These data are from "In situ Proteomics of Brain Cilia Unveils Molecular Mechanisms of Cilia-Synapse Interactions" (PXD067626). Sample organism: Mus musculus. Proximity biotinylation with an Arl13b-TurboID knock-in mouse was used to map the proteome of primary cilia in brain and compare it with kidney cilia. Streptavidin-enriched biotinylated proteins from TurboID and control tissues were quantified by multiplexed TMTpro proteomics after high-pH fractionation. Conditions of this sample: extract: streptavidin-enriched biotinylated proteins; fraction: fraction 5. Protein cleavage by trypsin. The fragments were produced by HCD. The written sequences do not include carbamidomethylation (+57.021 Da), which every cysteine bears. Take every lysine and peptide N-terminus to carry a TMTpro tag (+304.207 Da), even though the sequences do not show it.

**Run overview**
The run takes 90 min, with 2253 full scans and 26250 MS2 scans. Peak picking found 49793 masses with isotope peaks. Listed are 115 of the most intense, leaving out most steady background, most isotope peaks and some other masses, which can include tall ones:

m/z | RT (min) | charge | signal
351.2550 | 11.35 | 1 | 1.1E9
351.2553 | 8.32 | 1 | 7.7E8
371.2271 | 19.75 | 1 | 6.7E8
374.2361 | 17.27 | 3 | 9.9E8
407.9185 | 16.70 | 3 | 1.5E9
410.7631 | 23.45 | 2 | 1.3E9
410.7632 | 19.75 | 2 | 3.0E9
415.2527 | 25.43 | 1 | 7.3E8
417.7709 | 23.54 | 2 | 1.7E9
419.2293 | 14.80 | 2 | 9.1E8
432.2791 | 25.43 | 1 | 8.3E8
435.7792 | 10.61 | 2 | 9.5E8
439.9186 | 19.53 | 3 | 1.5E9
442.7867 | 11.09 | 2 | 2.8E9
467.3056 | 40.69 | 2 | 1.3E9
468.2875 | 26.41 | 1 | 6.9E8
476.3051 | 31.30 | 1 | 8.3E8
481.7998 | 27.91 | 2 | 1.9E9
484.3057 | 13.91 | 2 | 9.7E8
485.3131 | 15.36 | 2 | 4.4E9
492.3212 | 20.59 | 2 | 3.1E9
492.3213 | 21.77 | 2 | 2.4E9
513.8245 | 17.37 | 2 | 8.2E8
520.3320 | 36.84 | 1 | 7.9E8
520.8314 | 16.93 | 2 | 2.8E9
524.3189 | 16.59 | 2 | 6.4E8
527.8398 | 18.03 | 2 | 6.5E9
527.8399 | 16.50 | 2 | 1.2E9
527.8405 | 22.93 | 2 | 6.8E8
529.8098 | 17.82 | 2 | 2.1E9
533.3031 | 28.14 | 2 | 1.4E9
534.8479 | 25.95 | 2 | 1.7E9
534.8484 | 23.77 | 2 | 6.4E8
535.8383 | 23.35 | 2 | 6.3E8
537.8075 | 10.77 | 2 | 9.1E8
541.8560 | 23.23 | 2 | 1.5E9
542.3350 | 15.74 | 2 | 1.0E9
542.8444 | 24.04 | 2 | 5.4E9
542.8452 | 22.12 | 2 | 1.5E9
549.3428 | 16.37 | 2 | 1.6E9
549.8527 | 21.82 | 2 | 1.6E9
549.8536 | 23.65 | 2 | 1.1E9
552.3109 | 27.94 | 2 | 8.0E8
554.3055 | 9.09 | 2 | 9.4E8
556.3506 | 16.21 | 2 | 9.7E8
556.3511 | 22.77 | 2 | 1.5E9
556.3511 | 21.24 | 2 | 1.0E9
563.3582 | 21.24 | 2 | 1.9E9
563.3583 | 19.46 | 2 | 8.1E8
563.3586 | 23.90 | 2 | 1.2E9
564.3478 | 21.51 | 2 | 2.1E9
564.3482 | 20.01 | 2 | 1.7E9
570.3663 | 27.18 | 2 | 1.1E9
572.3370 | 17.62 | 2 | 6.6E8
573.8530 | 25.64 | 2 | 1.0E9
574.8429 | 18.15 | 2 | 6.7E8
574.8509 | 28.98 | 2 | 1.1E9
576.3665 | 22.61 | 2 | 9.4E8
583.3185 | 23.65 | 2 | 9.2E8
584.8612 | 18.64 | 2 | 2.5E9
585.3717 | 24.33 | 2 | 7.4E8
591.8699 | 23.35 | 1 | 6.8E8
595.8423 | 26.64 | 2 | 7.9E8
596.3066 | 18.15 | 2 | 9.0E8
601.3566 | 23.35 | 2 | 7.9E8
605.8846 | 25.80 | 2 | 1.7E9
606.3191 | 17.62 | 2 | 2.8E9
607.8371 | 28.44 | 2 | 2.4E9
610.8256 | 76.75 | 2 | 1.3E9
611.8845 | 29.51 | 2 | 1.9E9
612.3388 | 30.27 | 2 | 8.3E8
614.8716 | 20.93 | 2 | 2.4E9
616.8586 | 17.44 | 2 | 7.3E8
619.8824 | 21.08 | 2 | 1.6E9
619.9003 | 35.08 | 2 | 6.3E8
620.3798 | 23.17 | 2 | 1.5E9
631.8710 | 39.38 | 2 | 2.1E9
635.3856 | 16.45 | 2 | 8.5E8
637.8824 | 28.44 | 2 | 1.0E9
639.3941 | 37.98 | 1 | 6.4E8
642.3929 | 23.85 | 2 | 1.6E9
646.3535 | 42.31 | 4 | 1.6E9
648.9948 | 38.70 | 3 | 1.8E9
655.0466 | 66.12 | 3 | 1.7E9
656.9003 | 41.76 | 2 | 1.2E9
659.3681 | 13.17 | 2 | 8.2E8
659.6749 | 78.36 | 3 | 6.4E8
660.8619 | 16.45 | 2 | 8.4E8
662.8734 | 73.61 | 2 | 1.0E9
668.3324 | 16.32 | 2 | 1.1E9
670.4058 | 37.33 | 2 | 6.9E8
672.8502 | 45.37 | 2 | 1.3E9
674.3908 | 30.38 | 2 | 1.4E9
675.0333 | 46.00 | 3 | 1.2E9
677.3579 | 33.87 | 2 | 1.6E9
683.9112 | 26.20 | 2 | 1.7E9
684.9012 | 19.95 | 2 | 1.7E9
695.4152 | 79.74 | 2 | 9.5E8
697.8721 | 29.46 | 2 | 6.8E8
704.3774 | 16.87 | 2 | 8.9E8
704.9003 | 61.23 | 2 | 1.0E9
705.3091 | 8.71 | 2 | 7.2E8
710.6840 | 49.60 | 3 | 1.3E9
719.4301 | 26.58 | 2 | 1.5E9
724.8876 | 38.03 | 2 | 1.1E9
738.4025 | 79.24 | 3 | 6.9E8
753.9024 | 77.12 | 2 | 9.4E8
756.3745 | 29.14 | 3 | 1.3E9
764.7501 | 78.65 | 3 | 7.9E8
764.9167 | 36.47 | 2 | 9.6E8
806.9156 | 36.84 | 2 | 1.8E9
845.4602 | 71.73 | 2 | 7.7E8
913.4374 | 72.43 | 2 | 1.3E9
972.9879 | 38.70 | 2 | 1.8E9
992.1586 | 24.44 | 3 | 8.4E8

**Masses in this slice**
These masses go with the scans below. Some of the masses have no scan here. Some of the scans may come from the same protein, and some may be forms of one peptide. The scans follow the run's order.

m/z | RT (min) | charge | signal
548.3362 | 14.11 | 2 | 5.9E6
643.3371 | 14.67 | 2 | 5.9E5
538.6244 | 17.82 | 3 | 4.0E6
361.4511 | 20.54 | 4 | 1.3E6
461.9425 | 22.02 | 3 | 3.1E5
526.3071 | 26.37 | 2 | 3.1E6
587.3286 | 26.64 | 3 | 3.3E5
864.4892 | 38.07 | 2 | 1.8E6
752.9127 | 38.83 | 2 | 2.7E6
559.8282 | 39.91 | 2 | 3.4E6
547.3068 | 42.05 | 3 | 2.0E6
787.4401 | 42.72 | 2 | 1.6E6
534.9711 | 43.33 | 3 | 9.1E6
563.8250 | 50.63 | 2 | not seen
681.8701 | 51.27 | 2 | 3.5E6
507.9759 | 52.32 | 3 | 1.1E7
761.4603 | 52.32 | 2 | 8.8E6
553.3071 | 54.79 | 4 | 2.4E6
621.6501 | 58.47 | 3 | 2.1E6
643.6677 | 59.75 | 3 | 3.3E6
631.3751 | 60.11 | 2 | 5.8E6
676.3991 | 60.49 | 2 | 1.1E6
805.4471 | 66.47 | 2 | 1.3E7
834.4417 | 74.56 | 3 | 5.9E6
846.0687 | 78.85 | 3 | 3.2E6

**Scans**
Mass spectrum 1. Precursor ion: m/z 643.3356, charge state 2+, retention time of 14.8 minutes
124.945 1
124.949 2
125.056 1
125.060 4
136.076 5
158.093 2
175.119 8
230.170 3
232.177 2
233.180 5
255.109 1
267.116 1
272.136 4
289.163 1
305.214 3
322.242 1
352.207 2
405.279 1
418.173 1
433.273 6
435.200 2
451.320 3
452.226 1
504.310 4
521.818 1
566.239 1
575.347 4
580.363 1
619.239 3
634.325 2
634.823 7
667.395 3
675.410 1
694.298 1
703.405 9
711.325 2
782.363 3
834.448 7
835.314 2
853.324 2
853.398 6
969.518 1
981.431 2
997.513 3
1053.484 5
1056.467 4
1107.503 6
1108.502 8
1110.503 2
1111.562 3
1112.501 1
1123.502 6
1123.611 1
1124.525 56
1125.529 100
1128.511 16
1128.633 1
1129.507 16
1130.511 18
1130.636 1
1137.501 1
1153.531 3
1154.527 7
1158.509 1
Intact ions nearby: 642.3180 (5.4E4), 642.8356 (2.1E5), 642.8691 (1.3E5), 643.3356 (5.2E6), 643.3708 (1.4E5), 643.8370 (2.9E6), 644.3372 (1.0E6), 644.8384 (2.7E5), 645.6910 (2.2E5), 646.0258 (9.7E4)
Rank 1: QAAQMYNR
How sure: 99%
Protein: FRY like transcription coactivator (Fryl, F8VQ05)
Ion assignments: Imm-Y = 136.076, y1-NH3 = 158.093, y1 = 175.119, y2-NH3 = 272.136, y2 = 289.163, cleaved tag = 305.214, a1 = 405.279, b1 = 433.273, y3-NH3 = 435.200, y3 = 452.226, b2 = 504.310, y4-NH3 = 566.239, b3 = 575.347, precursor-H2O 2+ = 634.325, precursor-NH3 2+ = 634.823, a4 = 675.410, y5-NH3 = 694.298, b4 = 703.405, y5 = 711.325, y6 = 782.363, b5 = 834.448, y7 = 853.398, a6 = 969.518, b6 = 997.513, b7 = 1111.562

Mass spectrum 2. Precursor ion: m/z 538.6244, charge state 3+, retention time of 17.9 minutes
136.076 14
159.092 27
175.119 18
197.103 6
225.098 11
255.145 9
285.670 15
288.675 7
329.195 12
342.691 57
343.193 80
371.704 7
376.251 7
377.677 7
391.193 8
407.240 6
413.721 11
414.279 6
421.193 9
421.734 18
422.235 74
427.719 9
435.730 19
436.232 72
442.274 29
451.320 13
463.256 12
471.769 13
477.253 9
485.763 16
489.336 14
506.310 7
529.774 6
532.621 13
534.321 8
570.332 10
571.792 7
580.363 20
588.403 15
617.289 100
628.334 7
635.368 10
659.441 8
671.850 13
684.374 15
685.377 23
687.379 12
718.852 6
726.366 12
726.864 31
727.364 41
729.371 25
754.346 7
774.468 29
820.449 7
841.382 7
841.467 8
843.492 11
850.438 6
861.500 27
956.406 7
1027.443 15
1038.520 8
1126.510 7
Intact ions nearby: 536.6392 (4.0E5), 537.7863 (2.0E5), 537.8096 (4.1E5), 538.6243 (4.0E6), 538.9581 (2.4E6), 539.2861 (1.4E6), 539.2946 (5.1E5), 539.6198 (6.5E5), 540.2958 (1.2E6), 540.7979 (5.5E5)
Rank 1: RDSTYSQLSPR
How sure: 90%
Protein: Protein phosphatase 1 regulatory subunit 29 (Elfn2, Q68FM6)
Ion assignments: Imm-Y = 136.076, y1 = 175.119, y2-NH3 = 255.145, b2 2+ = 288.675, precursor-H2O 3+ = 532.621, b7 2+ = 571.792, b8 2+ = 628.334, b9 2+ = 671.850, y6 = 687.379, y7 = 850.438, y9 = 1038.520

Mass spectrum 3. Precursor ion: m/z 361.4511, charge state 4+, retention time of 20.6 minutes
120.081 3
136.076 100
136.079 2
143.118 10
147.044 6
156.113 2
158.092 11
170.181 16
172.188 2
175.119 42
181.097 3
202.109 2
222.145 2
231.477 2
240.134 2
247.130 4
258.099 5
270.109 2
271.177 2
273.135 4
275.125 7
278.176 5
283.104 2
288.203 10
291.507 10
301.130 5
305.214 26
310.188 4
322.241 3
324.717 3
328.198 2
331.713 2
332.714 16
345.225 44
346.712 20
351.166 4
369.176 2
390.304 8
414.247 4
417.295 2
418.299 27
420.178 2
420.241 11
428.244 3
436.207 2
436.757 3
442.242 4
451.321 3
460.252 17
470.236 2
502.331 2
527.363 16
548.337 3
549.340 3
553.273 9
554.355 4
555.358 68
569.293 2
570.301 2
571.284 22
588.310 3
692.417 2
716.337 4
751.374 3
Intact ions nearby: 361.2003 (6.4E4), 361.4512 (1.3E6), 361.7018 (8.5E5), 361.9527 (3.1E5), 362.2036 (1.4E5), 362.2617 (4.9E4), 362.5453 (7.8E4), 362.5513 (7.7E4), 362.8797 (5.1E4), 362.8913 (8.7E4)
Rank 1: LHHYQDGIR
How sure: 99%
Protein: HECT-type E3 ubiquitin transferase (Herc1, E9PZP8)
Ion assignments: Imm-Y = 136.076, y1-NH3 = 158.092, y1 = 175.119, b3 3+ = 231.477, int HH-CO = 247.130, y2-NH3 = 271.177, int HY-CO = 273.135, int HH = 275.125, y2 = 288.203, int HY = 301.130, cleaved tag = 305.214, y3-NH3 = 328.198, y3 = 345.225, b3 2+ = 346.712, a1 = 390.304, b1 = 418.299, b4 2+ = 428.244, y7-NH3 2+ = 436.207, y4-H2O = 442.242, y4 = 460.252, a2 = 527.363, b2 = 555.358, b7-H2O 2+ = 569.293, y5-H2O = 570.301, y5-NH3 = 571.284, y5 = 588.310, b3 = 692.417, y6 = 751.374

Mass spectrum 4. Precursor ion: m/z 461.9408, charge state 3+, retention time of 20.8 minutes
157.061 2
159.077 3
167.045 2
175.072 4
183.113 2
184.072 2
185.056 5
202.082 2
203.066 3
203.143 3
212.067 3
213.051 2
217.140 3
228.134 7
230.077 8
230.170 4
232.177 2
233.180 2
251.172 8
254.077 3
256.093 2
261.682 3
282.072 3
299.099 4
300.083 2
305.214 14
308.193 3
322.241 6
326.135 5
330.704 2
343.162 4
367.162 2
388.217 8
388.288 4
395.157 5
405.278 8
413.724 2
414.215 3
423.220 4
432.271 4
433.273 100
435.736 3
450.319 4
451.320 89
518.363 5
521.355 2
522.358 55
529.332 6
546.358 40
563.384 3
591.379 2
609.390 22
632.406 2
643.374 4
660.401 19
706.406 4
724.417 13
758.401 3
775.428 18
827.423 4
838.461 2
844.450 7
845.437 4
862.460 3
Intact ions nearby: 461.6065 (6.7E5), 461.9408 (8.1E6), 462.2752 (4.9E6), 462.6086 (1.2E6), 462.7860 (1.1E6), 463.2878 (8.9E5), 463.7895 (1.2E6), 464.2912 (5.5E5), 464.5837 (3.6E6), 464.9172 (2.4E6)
Rank 1: QLNDSAK
How sure: 99%
Protein: Guanine nucleotide-binding protein G(o) subunit alpha (Gnao1, P18872)
Ion assignments: int SA = 159.077, int DS-CO = 175.072, int DS-H2O = 185.056, int ND-CO = 202.082, int DS = 203.066, int LN = 228.134, int ND = 230.077, y2 2+ = 261.682, cleaved tag = 305.214, int LND = 343.162, a1 = 405.278, b1 = 433.273, y1 = 451.320, a2 = 518.363, y2 = 522.358, b2-NH3 = 529.332, b2 = 546.358, y3-H2O = 591.379, y3 = 609.390, a3 = 632.406, b3-NH3 = 643.374, b3 = 660.401, y4-H2O = 706.406, y4 = 724.417, b4-NH3 = 758.401, b4 = 775.428, y5 = 838.461, b5-H2O = 844.450, b5-NH3 = 845.437, b5 = 862.460

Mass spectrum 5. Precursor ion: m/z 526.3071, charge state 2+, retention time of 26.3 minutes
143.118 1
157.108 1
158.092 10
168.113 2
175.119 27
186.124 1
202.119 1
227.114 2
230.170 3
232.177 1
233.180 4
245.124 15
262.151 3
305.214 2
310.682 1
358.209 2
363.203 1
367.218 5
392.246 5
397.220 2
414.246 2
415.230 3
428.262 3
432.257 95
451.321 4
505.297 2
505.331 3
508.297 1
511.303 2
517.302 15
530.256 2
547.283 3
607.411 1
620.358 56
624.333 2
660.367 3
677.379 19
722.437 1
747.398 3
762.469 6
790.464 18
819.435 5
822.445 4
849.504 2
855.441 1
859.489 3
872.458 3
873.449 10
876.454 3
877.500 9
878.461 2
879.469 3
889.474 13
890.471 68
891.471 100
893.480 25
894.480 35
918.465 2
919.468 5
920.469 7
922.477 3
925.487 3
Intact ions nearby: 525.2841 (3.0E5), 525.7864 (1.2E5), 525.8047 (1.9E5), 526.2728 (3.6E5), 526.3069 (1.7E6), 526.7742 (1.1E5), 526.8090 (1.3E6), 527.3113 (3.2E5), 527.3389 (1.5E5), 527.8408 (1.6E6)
Rank 1: SLDGLSR
How sure: 99%
Protein: Dual E2 ubiquitin-conjugating enzyme/E3 ubiquitin-protein ligase BIRC6 (Birc6, O88738)
Ion assignments: y1-H2O = 157.108, y1-NH3 = 158.092, y1 = 175.119, y2-NH3 = 245.124, y2 = 262.151, cleaved tag = 305.214, y3-NH3 = 358.209, b1 = 392.246, y4-H2O = 414.246, y4-NH3 = 415.230, y4 = 432.257, b2 = 505.331, precursor-H2O 2+ = 517.302, y5-NH3 = 530.256, y5 = 547.283, b3 = 620.358, y6 = 660.367, b4 = 677.379, a5 = 762.469, b5 = 790.464, a6 = 849.504, b6-H2O = 859.489, b6 = 877.500

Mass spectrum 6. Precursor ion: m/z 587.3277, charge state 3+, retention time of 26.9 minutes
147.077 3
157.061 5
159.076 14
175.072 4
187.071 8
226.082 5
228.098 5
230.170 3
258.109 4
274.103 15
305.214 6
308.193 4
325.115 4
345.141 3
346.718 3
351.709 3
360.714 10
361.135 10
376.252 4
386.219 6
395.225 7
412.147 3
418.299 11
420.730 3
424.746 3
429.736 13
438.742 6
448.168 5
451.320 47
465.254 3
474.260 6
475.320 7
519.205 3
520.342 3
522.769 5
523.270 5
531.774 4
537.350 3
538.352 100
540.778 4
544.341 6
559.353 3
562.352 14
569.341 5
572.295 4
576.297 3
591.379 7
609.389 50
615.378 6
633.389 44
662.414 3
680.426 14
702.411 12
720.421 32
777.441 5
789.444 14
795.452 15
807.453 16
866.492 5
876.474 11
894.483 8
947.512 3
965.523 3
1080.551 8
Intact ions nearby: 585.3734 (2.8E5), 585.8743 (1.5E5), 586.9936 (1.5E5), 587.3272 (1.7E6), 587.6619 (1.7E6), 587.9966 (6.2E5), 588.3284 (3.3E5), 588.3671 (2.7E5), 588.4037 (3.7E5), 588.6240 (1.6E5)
Rank 1: IGSASSSADAASK
How sure: 99%
Protein: Dual E2 ubiquitin-conjugating enzyme/E3 ubiquitin-protein ligase BIRC6 (Birc6, O88738)
Ion assignments: int SS-CO = 147.077, int SS-H2O = 157.061, int SA = 159.076, int SS = 175.072, int AD = 187.071, int ADA = 258.109, int SAD = 274.103, cleaved tag = 305.214, int SADA = 345.141, int SSAD = 361.135, b1 = 418.299, y6-H2O 2+ = 424.746, y1 = 451.320, b2 = 475.320, y2-H2O = 520.342, y2 = 538.352, b3-H2O = 544.341, b3 = 562.352, y3-H2O = 591.379, y3 = 609.389, b4-H2O = 615.378, b4 = 633.389, y4-H2O = 662.414, y4 = 680.426, b5-H2O = 702.411, b5 = 720.421, y5-H2O = 777.441, b6-H2O = 789.444, y5 = 795.452, b6 = 807.453, y6 = 866.492, b7-H2O = 876.474, b7 = 894.483, b8-H2O = 947.512, b8 = 965.523, b9 = 1080.551

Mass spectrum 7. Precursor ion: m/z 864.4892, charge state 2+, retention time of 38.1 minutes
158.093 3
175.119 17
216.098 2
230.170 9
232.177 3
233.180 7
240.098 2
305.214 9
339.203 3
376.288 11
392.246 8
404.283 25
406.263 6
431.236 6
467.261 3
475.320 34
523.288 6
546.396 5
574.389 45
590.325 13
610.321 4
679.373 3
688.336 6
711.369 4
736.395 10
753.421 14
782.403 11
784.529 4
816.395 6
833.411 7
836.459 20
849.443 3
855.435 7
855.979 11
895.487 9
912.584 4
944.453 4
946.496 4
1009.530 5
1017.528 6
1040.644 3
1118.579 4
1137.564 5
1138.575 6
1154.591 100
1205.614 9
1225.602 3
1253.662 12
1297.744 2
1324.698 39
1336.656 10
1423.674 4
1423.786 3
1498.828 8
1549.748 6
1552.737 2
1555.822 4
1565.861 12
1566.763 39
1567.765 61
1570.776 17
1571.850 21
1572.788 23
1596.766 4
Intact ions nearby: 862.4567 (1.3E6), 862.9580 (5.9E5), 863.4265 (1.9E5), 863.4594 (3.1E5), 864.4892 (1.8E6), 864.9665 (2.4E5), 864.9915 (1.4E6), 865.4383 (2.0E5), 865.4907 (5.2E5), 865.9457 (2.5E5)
Rank 1: VAVPLQQGAEQQR
How sure: 99%
Protein: Protein transport protein Sec31A (Sec31a, Q3UPL0)
Ion assignments: y1-NH3 = 158.093, y1 = 175.119, cleaved tag = 305.214, int PLQ = 339.203, a1 = 376.288, b1 = 404.283, y3 = 431.236, int PLQQ = 467.261, b2 = 475.320, a3 = 546.396, b3 = 574.389, y6 = 688.336, b5 = 784.529, y7 = 816.395, precursor-NH3 2+ = 855.979, b6 = 912.584, y8 = 944.453, b7 = 1040.644, y10-NH3 = 1137.564, y10-NH3 isotope = 1138.575, y10 = 1154.591, y11 = 1253.662, b10 = 1297.744, y12 = 1324.698

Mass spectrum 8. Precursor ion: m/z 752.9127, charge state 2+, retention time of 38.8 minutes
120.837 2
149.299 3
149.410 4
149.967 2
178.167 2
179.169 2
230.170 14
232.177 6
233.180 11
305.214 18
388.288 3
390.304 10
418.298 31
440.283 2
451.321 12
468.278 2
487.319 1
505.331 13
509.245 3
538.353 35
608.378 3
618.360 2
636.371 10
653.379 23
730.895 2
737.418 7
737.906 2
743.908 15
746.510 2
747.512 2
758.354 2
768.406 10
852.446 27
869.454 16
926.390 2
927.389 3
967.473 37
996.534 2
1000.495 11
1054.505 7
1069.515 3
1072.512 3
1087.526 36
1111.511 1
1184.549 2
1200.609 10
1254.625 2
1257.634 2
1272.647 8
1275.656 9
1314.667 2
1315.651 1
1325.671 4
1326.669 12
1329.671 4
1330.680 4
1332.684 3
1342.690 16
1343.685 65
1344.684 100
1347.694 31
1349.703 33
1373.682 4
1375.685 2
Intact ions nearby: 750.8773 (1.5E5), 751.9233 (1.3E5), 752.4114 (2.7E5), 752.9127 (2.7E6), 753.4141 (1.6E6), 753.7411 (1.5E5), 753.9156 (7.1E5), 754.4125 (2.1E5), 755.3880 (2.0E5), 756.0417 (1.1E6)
Rank 1: LSMTDDSK
How sure: 99%
Protein: Dual E2 ubiquitin-conjugating enzyme/E3 ubiquitin-protein ligase BIRC6 (Birc6, O88738)
Ion assignments: cleaved tag = 305.214, a1 = 390.304, b1 = 418.298, y1 = 451.321, b2-H2O = 487.319, b2 = 505.331, y2 = 538.353, a3 = 608.378, b3-H2O = 618.360, b3 = 636.371, y3 = 653.379, b4 = 737.418, precursor-H2O 2+ = 743.908, y4 = 768.406, b5 = 852.446, y5 = 869.454, b6 = 967.473, y6 = 1000.495, b7 = 1054.505, y7-H2O = 1069.515, y7 = 1087.526

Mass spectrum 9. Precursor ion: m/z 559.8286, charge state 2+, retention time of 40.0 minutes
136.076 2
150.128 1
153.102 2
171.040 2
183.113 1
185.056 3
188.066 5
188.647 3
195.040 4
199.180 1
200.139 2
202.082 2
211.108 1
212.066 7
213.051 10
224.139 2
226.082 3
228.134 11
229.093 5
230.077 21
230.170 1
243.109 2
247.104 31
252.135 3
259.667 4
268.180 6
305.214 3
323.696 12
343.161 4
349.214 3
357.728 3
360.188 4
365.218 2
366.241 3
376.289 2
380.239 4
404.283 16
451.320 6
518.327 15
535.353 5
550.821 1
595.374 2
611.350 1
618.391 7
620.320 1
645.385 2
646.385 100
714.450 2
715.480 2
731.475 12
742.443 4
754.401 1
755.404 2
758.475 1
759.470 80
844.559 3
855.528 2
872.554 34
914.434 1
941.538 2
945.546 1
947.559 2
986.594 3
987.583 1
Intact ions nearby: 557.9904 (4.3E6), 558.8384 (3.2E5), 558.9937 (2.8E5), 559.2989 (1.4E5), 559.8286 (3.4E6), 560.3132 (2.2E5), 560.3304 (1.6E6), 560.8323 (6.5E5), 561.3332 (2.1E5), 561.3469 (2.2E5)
Rank 1: VNQIINN
How sure: 99%
Protein: Protein phosphatase 1 regulatory subunit 29 (Elfn2, Q68FM6) (or a close relative)
Ion assignments: int IN-CO = 200.139, int IN = 228.134, y2-H2O = 229.093, y2-NH3 = 230.077, int NQ = 243.109, y2 = 247.104, cleaved tag = 305.214, y3-NH3 = 343.161, y3 = 360.188, a1 = 376.289, b1 = 404.283, b2 = 518.327, precursor-H2O 2+ = 550.821, a3 = 618.391, b3 = 646.385, a4 = 731.475, b4-NH3 = 742.443, b4 = 759.470, a5 = 844.559, b5-NH3 = 855.528, b5 = 872.554, b6 = 986.594

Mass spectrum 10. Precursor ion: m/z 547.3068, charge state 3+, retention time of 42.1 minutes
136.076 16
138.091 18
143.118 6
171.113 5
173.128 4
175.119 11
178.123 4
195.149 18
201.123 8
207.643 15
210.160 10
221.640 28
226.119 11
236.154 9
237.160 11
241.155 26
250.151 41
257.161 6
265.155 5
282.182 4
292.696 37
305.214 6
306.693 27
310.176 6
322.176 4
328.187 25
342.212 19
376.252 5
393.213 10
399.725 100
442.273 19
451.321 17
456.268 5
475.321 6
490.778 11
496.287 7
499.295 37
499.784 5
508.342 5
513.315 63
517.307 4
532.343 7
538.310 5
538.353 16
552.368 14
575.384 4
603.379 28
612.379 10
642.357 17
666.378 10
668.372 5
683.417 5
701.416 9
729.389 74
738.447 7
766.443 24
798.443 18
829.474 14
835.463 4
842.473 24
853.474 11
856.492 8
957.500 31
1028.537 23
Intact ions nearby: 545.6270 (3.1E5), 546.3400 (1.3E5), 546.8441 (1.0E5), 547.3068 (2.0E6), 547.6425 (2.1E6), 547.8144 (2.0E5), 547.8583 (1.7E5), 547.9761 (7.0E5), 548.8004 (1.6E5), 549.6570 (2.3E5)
Rank 1: HGLADLSEPQLR
How sure: 99%
Protein: HECT-type E3 ubiquitin transferase (Herc1, E9PZP8)
Ion assignments: int GL-CO = 143.118, int GL = 171.113, int LS-CO = 173.128, y1 = 175.119, int LS = 201.123, b1 2+ = 221.640, int PQ = 226.119, b2 2+ = 250.151, y4 2+ = 257.161, cleaved tag = 305.214, b3 2+ = 306.693, b4 2+ = 342.212, b5 2+ = 399.725, b1 = 442.273, b6 2+ = 456.268, b7-H2O 2+ = 490.778, y4-NH3 = 496.287, b2 = 499.295, b7 2+ = 499.784, y4 = 513.315, b3 = 612.379, y5 = 642.357, b4 = 683.417, y6 = 729.389, b5 = 798.443, y7 = 842.473, y8 = 957.500, y9 = 1028.537

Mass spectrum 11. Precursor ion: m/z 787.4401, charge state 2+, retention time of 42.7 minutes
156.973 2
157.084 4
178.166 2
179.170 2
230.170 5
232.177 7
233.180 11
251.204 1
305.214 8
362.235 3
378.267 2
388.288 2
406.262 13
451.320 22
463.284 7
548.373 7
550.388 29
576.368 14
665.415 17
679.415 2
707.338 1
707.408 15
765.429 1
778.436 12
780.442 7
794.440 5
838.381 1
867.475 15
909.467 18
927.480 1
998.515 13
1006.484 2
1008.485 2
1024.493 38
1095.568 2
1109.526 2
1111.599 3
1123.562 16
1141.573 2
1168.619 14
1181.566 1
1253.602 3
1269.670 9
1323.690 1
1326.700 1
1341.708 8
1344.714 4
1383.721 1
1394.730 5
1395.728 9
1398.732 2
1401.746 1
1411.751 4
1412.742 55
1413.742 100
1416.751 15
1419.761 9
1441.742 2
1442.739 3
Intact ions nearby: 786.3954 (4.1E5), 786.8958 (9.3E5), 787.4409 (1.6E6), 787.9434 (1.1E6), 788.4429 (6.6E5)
Rank 1: TGLMSDDVK
How sure: 99%
Protein: HECT-type E3 ubiquitin transferase (Herc1, E9PZP8)
Ion assignments: cleaved tag = 305.214, a1 = 378.267, b1 = 406.262, y1 = 451.320, b2 = 463.284, a3 = 548.373, y2 = 550.388, b3 = 576.368, y3 = 665.415, a4 = 679.415, b4 = 707.408, precursor-H2O 2+ = 778.436, y4 = 780.442, b5 = 794.440, y5 = 867.475, b6 = 909.467, y6 = 998.515, b7-H2O = 1006.484, b7 = 1024.493, a8 = 1095.568, y7 = 1111.599, b8 = 1123.562, y8 = 1168.619

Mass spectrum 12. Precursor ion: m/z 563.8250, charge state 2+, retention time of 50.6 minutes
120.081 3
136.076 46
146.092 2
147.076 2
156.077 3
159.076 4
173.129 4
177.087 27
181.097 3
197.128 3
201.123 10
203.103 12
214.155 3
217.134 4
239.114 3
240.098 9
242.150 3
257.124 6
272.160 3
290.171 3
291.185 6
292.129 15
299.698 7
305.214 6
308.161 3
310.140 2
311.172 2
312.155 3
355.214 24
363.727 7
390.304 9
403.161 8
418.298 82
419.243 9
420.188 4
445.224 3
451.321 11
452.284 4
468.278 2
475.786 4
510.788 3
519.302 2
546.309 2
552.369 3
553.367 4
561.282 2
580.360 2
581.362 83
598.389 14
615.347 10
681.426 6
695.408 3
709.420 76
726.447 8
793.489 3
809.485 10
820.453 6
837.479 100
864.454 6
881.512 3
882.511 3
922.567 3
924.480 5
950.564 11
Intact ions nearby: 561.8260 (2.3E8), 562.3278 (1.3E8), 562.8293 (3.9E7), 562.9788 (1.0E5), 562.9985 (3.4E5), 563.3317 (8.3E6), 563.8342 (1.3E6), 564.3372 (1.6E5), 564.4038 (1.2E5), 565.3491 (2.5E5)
Rank 1: IYQQLSA
How sure: 95%
Protein: HECT-type E3 ubiquitin transferase (Herc1, E9PZP8)
Ion assignments: Imm-Y = 136.076, y2-H2O = 159.076, int LS-CO = 173.129, y2 = 177.087, int LS = 201.123, int QL-CO = 214.155, int QL = 242.150, int QQ = 257.124, y3-H2O = 272.160, y3 = 290.171, int YQ = 292.129, cleaved tag = 305.214, a1 = 390.304, b1 = 418.298, int YQQ = 420.188, a2 = 553.367, b2 = 581.362, a3 = 681.426, b3 = 709.420, a4 = 809.485, b4-NH3 = 820.453, b4 = 837.479, a5 = 922.567, b5 = 950.564

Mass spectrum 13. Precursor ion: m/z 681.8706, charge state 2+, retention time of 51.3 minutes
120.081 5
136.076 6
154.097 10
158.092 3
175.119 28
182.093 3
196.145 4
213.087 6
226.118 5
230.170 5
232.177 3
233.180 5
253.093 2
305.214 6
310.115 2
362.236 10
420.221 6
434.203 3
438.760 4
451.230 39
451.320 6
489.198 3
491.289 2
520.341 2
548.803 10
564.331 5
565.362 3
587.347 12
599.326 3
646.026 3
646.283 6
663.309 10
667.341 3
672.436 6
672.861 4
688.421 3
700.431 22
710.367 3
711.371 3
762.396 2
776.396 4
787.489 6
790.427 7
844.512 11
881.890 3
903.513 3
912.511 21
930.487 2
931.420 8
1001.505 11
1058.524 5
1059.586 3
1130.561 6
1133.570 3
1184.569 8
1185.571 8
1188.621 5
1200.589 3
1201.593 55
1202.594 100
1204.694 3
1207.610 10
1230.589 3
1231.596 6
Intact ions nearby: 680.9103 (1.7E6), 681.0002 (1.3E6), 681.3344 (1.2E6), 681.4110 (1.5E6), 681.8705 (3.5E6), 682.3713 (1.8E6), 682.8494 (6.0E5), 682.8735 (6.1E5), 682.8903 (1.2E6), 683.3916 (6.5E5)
Rank 1: GPQLPDFER
How sure: 99%
Protein: HECT-type E3 ubiquitin transferase (Herc1, E9PZP8)
Ion assignments: Imm-F = 120.081, y1-NH3 = 158.092, y1 = 175.119, cleaved tag = 305.214, b1 = 362.236, y3-NH3 = 434.203, y3 = 451.230, int PDFE = 489.198, b3 = 587.347, y5-NH3 = 646.283, y5 = 663.309, a4 = 672.436, precursor-H2O 2+ = 672.861, b4 = 700.431, y6 = 776.396, b6 = 912.511, y8 = 1001.505, b7 = 1059.586, b8 = 1188.621

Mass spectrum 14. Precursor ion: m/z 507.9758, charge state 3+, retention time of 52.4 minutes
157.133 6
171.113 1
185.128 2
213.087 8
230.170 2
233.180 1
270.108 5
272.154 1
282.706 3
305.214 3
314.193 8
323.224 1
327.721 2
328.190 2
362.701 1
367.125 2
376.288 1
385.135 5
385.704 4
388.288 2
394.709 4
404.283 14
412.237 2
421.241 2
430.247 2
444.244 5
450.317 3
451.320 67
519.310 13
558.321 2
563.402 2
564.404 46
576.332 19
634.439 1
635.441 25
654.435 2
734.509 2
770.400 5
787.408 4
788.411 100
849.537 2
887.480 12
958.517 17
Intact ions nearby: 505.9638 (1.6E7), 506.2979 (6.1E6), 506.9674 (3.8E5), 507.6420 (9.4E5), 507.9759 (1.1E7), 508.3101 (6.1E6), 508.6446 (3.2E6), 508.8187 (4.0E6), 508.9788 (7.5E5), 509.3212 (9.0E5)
Rank 1: VDGPDVALK
How sure: 99%
Protein: Protein transport protein Sec31A (Sec31a, Q3UPL0)
Ion assignments: int AL-CO = 157.133, int VA = 171.113, int AL = 185.128, int PD = 213.087, int DGP = 270.108, y2 2+ = 282.706, cleaved tag = 305.214, a1 = 376.288, int DGPD = 385.135, b1 = 404.283, y1 = 451.320, b2 = 519.310, b3-H2O = 558.321, y2 = 564.404, b3 = 576.332, y3 = 635.441, y4 = 734.509, b5-H2O = 770.400, b5 = 788.411, y5 = 849.537, b6 = 887.480, b7 = 958.517

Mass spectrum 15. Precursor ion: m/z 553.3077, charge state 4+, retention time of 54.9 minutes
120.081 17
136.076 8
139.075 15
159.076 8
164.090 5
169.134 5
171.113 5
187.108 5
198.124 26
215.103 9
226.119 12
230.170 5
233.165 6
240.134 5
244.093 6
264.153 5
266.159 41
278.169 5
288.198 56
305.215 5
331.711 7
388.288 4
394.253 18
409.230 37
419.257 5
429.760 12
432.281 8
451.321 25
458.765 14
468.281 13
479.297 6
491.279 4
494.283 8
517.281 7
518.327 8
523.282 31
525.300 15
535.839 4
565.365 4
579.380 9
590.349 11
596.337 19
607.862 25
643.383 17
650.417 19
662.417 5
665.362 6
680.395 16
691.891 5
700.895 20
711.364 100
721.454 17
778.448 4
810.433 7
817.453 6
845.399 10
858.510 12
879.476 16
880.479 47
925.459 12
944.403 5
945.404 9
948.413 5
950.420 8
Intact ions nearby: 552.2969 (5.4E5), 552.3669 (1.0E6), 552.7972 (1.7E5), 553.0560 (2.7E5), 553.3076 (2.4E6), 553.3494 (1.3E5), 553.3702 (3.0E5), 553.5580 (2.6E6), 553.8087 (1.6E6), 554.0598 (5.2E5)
Rank 1: YGADVDAGSIVHAAQK
How sure: 99%
Protein: Protein phosphatase 1 regulatory subunit 29 (Elfn2, Q68FM6)
Ion assignments: Imm-Y = 136.076, int GAD = 244.093, cleaved tag = 305.215, y5 2+ = 429.760, y1 = 451.321, b1 = 468.281, y6 2+ = 479.297, b2 = 525.300, y7 2+ = 535.839, y2 = 579.380, b3 = 596.337, y9 2+ = 607.862, y10 2+ = 643.383, y3 = 650.417, y11-H2O 2+ = 691.891, y11 2+ = 700.895, b4 = 711.364, y4 = 721.454, b5 = 810.433, y5 = 858.510, b6 = 925.459

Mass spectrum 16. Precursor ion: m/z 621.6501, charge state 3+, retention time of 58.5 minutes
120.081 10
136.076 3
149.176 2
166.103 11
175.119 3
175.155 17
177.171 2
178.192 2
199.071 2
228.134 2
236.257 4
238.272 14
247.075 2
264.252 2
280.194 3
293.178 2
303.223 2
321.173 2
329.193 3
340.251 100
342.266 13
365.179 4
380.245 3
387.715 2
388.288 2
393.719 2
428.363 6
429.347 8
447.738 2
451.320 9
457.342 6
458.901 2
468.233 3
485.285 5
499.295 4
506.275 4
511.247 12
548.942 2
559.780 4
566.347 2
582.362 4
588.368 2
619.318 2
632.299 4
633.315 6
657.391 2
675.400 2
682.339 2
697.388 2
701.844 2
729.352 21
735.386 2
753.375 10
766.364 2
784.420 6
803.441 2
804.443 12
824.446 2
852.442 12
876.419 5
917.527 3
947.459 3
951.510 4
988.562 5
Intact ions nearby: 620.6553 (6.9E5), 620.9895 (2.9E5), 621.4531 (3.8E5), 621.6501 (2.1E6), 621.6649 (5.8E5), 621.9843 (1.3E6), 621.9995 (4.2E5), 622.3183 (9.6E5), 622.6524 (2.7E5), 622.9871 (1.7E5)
Rank 1: GHFQNTEFHELIS
How sure: 65%
Other candidates: other [35%]
Protein: Serine hydrolase RBBP9 (Rbbp9, O88851), if the peptide is right
Ion assignments: Imm-F = 120.081, b4 2+ = 387.715, b2 = 499.295, b7 2+ = 559.780, b8 2+ = 633.315, b9 2+ = 701.844, b10 2+ = 766.364

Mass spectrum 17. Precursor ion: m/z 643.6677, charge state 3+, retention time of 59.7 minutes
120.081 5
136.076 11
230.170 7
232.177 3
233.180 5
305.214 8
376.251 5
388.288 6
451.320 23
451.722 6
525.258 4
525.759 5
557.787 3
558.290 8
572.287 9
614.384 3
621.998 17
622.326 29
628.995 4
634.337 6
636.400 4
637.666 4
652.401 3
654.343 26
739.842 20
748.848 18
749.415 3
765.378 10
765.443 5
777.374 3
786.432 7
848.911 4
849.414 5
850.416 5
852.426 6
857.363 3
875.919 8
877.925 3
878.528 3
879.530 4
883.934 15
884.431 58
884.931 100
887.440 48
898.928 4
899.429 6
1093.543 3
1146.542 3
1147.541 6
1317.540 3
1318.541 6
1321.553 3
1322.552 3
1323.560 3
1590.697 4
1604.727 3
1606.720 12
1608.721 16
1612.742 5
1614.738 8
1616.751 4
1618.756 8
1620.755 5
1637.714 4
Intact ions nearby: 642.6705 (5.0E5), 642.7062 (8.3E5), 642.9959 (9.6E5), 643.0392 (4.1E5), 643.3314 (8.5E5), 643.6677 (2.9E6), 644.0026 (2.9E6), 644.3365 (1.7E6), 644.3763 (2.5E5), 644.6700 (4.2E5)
Rank 1: AMDTLGVEYGDK with a sodium ion in place of a proton (+21.982 Da); the site is not settled
How sure: 40%
Other candidates: other [60%]
Protein: Guanine nucleotide-binding protein G(o) subunit alpha (Gnao1, P18872), if the peptide is right
Ion assignments: Imm-Y = 136.076, cleaved tag = 305.214, b1 = 376.251, y1 = 451.320, precursor-H2O 3+ = 637.666, y9 2+ = 654.343, y11 2+ = 777.374, y4 = 786.432, y7 = 1093.543

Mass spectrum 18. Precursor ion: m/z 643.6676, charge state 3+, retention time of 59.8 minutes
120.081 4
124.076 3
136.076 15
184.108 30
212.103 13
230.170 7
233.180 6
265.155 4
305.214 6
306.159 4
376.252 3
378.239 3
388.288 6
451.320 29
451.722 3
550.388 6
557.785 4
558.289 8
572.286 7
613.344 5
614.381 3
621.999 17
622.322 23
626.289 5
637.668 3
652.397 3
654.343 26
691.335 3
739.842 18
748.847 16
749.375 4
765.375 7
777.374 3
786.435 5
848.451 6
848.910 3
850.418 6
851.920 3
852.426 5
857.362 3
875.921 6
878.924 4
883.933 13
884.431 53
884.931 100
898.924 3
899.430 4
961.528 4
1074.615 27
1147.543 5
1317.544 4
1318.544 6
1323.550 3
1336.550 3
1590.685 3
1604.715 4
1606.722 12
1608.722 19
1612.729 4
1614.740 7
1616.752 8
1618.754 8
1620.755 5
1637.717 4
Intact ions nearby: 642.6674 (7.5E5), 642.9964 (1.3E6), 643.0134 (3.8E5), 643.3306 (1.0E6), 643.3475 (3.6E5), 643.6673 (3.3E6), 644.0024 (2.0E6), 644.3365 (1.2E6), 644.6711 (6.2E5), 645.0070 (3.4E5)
Rank 1: no reliable match

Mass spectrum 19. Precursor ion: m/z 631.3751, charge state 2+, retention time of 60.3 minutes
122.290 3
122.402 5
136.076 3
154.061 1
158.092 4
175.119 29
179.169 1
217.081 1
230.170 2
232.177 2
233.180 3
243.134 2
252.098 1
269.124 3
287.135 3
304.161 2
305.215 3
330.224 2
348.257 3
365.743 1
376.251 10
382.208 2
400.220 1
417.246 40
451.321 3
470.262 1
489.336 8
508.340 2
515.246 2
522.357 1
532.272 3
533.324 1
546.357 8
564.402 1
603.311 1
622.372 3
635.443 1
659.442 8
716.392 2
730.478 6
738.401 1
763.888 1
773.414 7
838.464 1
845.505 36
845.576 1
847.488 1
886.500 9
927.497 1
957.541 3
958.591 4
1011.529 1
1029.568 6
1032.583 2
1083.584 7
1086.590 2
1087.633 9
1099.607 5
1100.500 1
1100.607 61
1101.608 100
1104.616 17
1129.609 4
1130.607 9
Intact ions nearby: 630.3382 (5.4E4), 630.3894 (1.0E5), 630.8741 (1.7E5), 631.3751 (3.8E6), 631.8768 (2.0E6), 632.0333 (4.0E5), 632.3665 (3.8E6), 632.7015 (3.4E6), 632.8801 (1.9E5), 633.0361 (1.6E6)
Rank 1: ALGLADLER
How sure: 99%
Protein: HECT-type E3 ubiquitin transferase (Herc1, E9PZP8)
Ion assignments: y1-NH3 = 158.092, y1 = 175.119, int LE = 243.134, y2-NH3 = 287.135, y2 = 304.161, cleaved tag = 305.215, a1 = 348.257, b1 = 376.251, y3-NH3 = 400.220, y3 = 417.246, b2 = 489.336, y4-NH3 = 515.246, y4 = 532.272, b3 = 546.357, y5 = 603.311, precursor-H2O 2+ = 622.372, b4 = 659.442, y6 = 716.392, b5 = 730.478, y7 = 773.414, b6 = 845.505, y8 = 886.500, b7 = 958.591, b8 = 1087.633

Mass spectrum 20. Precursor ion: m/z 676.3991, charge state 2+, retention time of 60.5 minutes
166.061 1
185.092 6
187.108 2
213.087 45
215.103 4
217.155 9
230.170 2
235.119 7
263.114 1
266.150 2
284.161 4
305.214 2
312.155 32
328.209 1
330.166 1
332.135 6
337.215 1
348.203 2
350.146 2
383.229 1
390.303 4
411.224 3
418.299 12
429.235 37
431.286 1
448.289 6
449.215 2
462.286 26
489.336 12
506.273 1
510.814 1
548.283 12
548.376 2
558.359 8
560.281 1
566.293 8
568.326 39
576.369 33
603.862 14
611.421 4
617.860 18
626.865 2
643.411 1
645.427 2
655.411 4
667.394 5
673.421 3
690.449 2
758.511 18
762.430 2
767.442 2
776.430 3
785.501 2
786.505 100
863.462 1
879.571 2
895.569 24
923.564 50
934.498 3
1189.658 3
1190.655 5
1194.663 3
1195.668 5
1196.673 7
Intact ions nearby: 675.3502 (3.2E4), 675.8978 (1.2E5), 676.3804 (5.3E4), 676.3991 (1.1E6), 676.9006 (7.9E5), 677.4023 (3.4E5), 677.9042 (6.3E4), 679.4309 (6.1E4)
Rank 1: LASPIHPDVV
How sure: 99%
Protein: Excitatory amino acid transporter 2 (Slc1a2, P43006)
Ion assignments: int SP = 185.092, int DV-CO = 187.108, int PD = 213.087, int DV = 215.103, y2 = 217.155, int HP = 235.119, cleaved tag = 305.214, int PDV = 312.155, int PIH = 348.203, int HPD = 350.146, a1 = 390.303, y4-H2O = 411.224, b1 = 418.299, y4 = 429.235, int HPDV = 449.215, b6 2+ = 462.286, b2 = 489.336, b7 2+ = 510.814, y5-H2O = 548.283, a3 = 548.376, b3-H2O = 558.359, int PIHPD = 560.281, y5 = 566.293, b8 2+ = 568.326, b3 = 576.369, b9 2+ = 617.860, a4 = 645.427, b4-H2O = 655.411, precursor-H2O 2+ = 667.394, b4 = 673.421, a5 = 758.511, y7 = 776.430, b5 = 786.505, y8 = 863.462, a6 = 895.569, b6 = 923.564, y9 = 934.498

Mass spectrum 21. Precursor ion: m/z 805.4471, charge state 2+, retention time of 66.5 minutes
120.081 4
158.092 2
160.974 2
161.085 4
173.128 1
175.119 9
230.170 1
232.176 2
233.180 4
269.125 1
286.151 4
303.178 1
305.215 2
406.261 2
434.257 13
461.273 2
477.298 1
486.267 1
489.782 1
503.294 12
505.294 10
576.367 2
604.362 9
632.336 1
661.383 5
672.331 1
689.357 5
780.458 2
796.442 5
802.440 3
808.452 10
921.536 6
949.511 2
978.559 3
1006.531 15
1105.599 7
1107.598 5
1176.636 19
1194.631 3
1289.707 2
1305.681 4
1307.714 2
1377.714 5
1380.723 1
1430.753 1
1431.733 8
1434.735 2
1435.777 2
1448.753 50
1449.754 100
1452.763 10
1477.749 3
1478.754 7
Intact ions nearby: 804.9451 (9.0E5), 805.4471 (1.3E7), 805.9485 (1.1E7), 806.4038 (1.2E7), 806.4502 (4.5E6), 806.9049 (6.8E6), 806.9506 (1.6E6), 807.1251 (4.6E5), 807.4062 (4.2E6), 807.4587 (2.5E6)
Rank 1: EAVGFLGESLQR
How sure: 99%
Protein: FRY like transcription coactivator (Fryl, F8VQ05)
Ion assignments: Imm-F = 120.081, y1-NH3 = 158.092, y1 = 175.119, y2-NH3 = 286.151, y2 = 303.178, cleaved tag = 305.215, a1 = 406.261, b1 = 434.257, a2 = 477.298, y4-NH3 = 486.267, y4 = 503.294, b2 = 505.294, a3 = 576.367, b3 = 604.362, y5 = 632.336, b4 = 661.383, y6-NH3 = 672.331, y6 = 689.357, a5 = 780.458, precursor-H2O 2+ = 796.442, y7 = 802.440, b5 = 808.452, b6 = 921.536, y8 = 949.511, b7 = 978.559, y9 = 1006.531, y10 = 1105.599, b8 = 1107.598, y11 = 1176.636, b9 = 1194.631, b10-H2O = 1289.707, b10 = 1307.714, b11 = 1435.777

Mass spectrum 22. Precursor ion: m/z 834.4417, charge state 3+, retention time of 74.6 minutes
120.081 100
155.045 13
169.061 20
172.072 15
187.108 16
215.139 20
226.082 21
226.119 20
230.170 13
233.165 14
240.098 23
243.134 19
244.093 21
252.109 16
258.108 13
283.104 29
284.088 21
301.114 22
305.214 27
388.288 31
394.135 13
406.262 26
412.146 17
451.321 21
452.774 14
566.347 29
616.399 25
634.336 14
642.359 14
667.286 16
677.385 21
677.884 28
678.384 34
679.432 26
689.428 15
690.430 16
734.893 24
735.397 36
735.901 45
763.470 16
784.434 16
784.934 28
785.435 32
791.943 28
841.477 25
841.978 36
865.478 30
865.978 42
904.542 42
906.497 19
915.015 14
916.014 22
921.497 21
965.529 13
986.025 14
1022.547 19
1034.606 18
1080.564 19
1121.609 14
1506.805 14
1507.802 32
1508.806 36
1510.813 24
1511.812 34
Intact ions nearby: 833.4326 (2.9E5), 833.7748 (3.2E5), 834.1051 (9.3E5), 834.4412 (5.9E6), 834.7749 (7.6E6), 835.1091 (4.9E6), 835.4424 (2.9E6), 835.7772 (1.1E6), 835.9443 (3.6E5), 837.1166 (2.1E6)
Rank 1: TPLFSDGVEMDTPQLDK
How sure: 98%
Protein: HECT-type E3 ubiquitin transferase (Herc1, E9PZP8)
Ion assignments: Imm-F = 120.081, cleaved tag = 305.214, b1 = 406.262, y1 = 451.321, y5 2+ = 452.774, y2 = 566.347, b3 = 616.399, y3 = 679.432, b4 = 763.470, y5 = 904.542, b6 = 965.529, b7 = 1022.547, b8 = 1121.609

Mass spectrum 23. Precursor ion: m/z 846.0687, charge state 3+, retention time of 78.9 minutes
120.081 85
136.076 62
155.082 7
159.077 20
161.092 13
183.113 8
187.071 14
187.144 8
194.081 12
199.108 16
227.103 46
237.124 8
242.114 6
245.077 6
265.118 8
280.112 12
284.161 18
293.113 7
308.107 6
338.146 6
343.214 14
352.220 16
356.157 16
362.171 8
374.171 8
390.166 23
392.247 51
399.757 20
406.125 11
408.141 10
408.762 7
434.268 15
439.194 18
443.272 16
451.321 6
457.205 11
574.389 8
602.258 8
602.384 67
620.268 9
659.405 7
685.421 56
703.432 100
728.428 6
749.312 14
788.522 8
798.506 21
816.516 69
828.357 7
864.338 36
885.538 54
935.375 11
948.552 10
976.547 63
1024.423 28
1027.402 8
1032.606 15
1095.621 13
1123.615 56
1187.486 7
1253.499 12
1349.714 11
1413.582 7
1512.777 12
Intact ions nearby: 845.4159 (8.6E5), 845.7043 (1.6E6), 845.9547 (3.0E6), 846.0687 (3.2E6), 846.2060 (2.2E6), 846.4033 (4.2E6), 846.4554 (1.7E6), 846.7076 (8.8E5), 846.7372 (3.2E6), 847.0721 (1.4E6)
Rank 1: SPLTICFPEYPGSNTYEDAA
How sure: 90%
Protein: Guanine nucleotide-binding protein G(o) subunit alpha (Gnao1, P18872)
Ion assignments: Imm-F = 120.081, Imm-Y = 136.076, int PG = 155.082, int DA-CO = 159.077, y2 = 161.092, int DA = 187.071, int PE-CO = 199.108, int PE = 227.103, int TY-CO = 237.124, int PGS = 242.114, int ED = 245.077, int TY = 265.118, int CF-CO = 280.112, int EY = 293.113, int CF = 308.107, int PGSN = 356.157, int FPE = 374.171, int PEY = 390.166, b1 = 392.247, int YED = 408.141, int PGSNT = 457.205, a3 = 574.389, b3 = 602.384, int PGSNTY = 620.268, b4-H2O = 685.421, b4 = 703.432, a5 = 788.522, b5-H2O = 798.506, b5 = 816.516, a6 = 948.552, b6 = 976.547, y10 = 1024.423, a7 = 1095.621, b7 = 1123.615, y11 = 1187.486, b9 = 1349.714, y13 = 1413.582, b10 = 1512.777

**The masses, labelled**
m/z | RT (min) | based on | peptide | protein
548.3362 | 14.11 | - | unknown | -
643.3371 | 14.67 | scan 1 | QAAQMYNR | Fryl
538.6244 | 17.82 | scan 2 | RDSTYSQLSPR | Elfn2
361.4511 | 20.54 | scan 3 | LHHYQDGIR | Herc1
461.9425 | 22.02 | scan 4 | QLNDSAK | Gnao1
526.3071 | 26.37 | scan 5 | SLDGLSR | Birc6
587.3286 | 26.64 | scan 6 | IGSASSSADAASK | Birc6
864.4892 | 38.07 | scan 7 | VAVPLQQGAEQQR | Sec31a
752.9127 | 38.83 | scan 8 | LSMTDDSK | Birc6
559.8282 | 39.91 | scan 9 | VNQIINN | Elfn2 (or a close relative)
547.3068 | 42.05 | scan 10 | HGLADLSEPQLR | Herc1
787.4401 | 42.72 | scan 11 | TGLMSDDVK | Herc1
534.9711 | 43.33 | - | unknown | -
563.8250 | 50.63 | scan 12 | IYQQLSA | Herc1
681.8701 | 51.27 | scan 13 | GPQLPDFER | Herc1
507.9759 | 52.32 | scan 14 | VDGPDVALK | Sec31a
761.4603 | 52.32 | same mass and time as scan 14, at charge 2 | VDGPDVALK | Sec31a
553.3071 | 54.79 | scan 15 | YGADVDAGSIVHAAQK | Elfn2
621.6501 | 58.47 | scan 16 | GHFQNTEFHELIS (uncertain) | Rbbp9, if the peptide is right
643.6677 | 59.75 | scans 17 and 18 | AMDTLGVEYGDK + a sodium ion in place of a proton (+21.982 Da) (site open) (only a guess) | Gnao1, if the peptide is right
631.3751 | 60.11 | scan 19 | ALGLADLER | Herc1
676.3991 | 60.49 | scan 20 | LASPIHPDVV | Slc1a2
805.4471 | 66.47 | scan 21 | EAVGFLGESLQR | Fryl
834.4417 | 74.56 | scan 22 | TPLFSDGVEMDTPQLDK | Herc1
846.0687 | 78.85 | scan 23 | SPLTICFPEYPGSNTYEDAA | Gnao1

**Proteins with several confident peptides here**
- Scans 1 and 21: 2 peptides of FRY like transcription coactivator (Fryl, F8VQ05). These scans cover residues 650-657 and 2727-2738 of its 3007 residues.
- Scans 2, 9 and 15: 3 peptides of Protein phosphatase 1 regulatory subunit 29 (Elfn2, Q68FM6). These scans cover residues 443-458, 544-550 and 742-752 of its 823 residues. 1 of the peptides could also come from a close relative.
- Scans 3, 10, 11, 12, 13, 19 and 22: 7 peptides of HECT-type E3 ubiquitin transferase (Herc1, E9PZP8). These scans cover residues 59-67, 1175-1191, 1703-1711, 1728-1734, 2284-2295, 2440-2448 and 2581-2589 of its 4859 residues.
- Scans 4 and 23: 2 peptides of Guanine nucleotide-binding protein G(o) subunit alpha (Gnao1, P18872). These scans cover residues 148-154 and 282-301 of its 354 residues. Scan 17 may belong here too.
- Scans 5, 6 and 8: 3 peptides of Dual E2 ubiquitin-conjugating enzyme/E3 ubiquitin-protein ligase BIRC6 (Birc6, O88738). These scans cover residues 593-599, 3600-3607 and 3970-3982 of its 4882 residues.
- Scans 7 and 14: 2 peptides of Protein transport protein Sec31A (Sec31a, Q3UPL0). These scans cover residues 410-422 and 510-518 of its 1230 residues.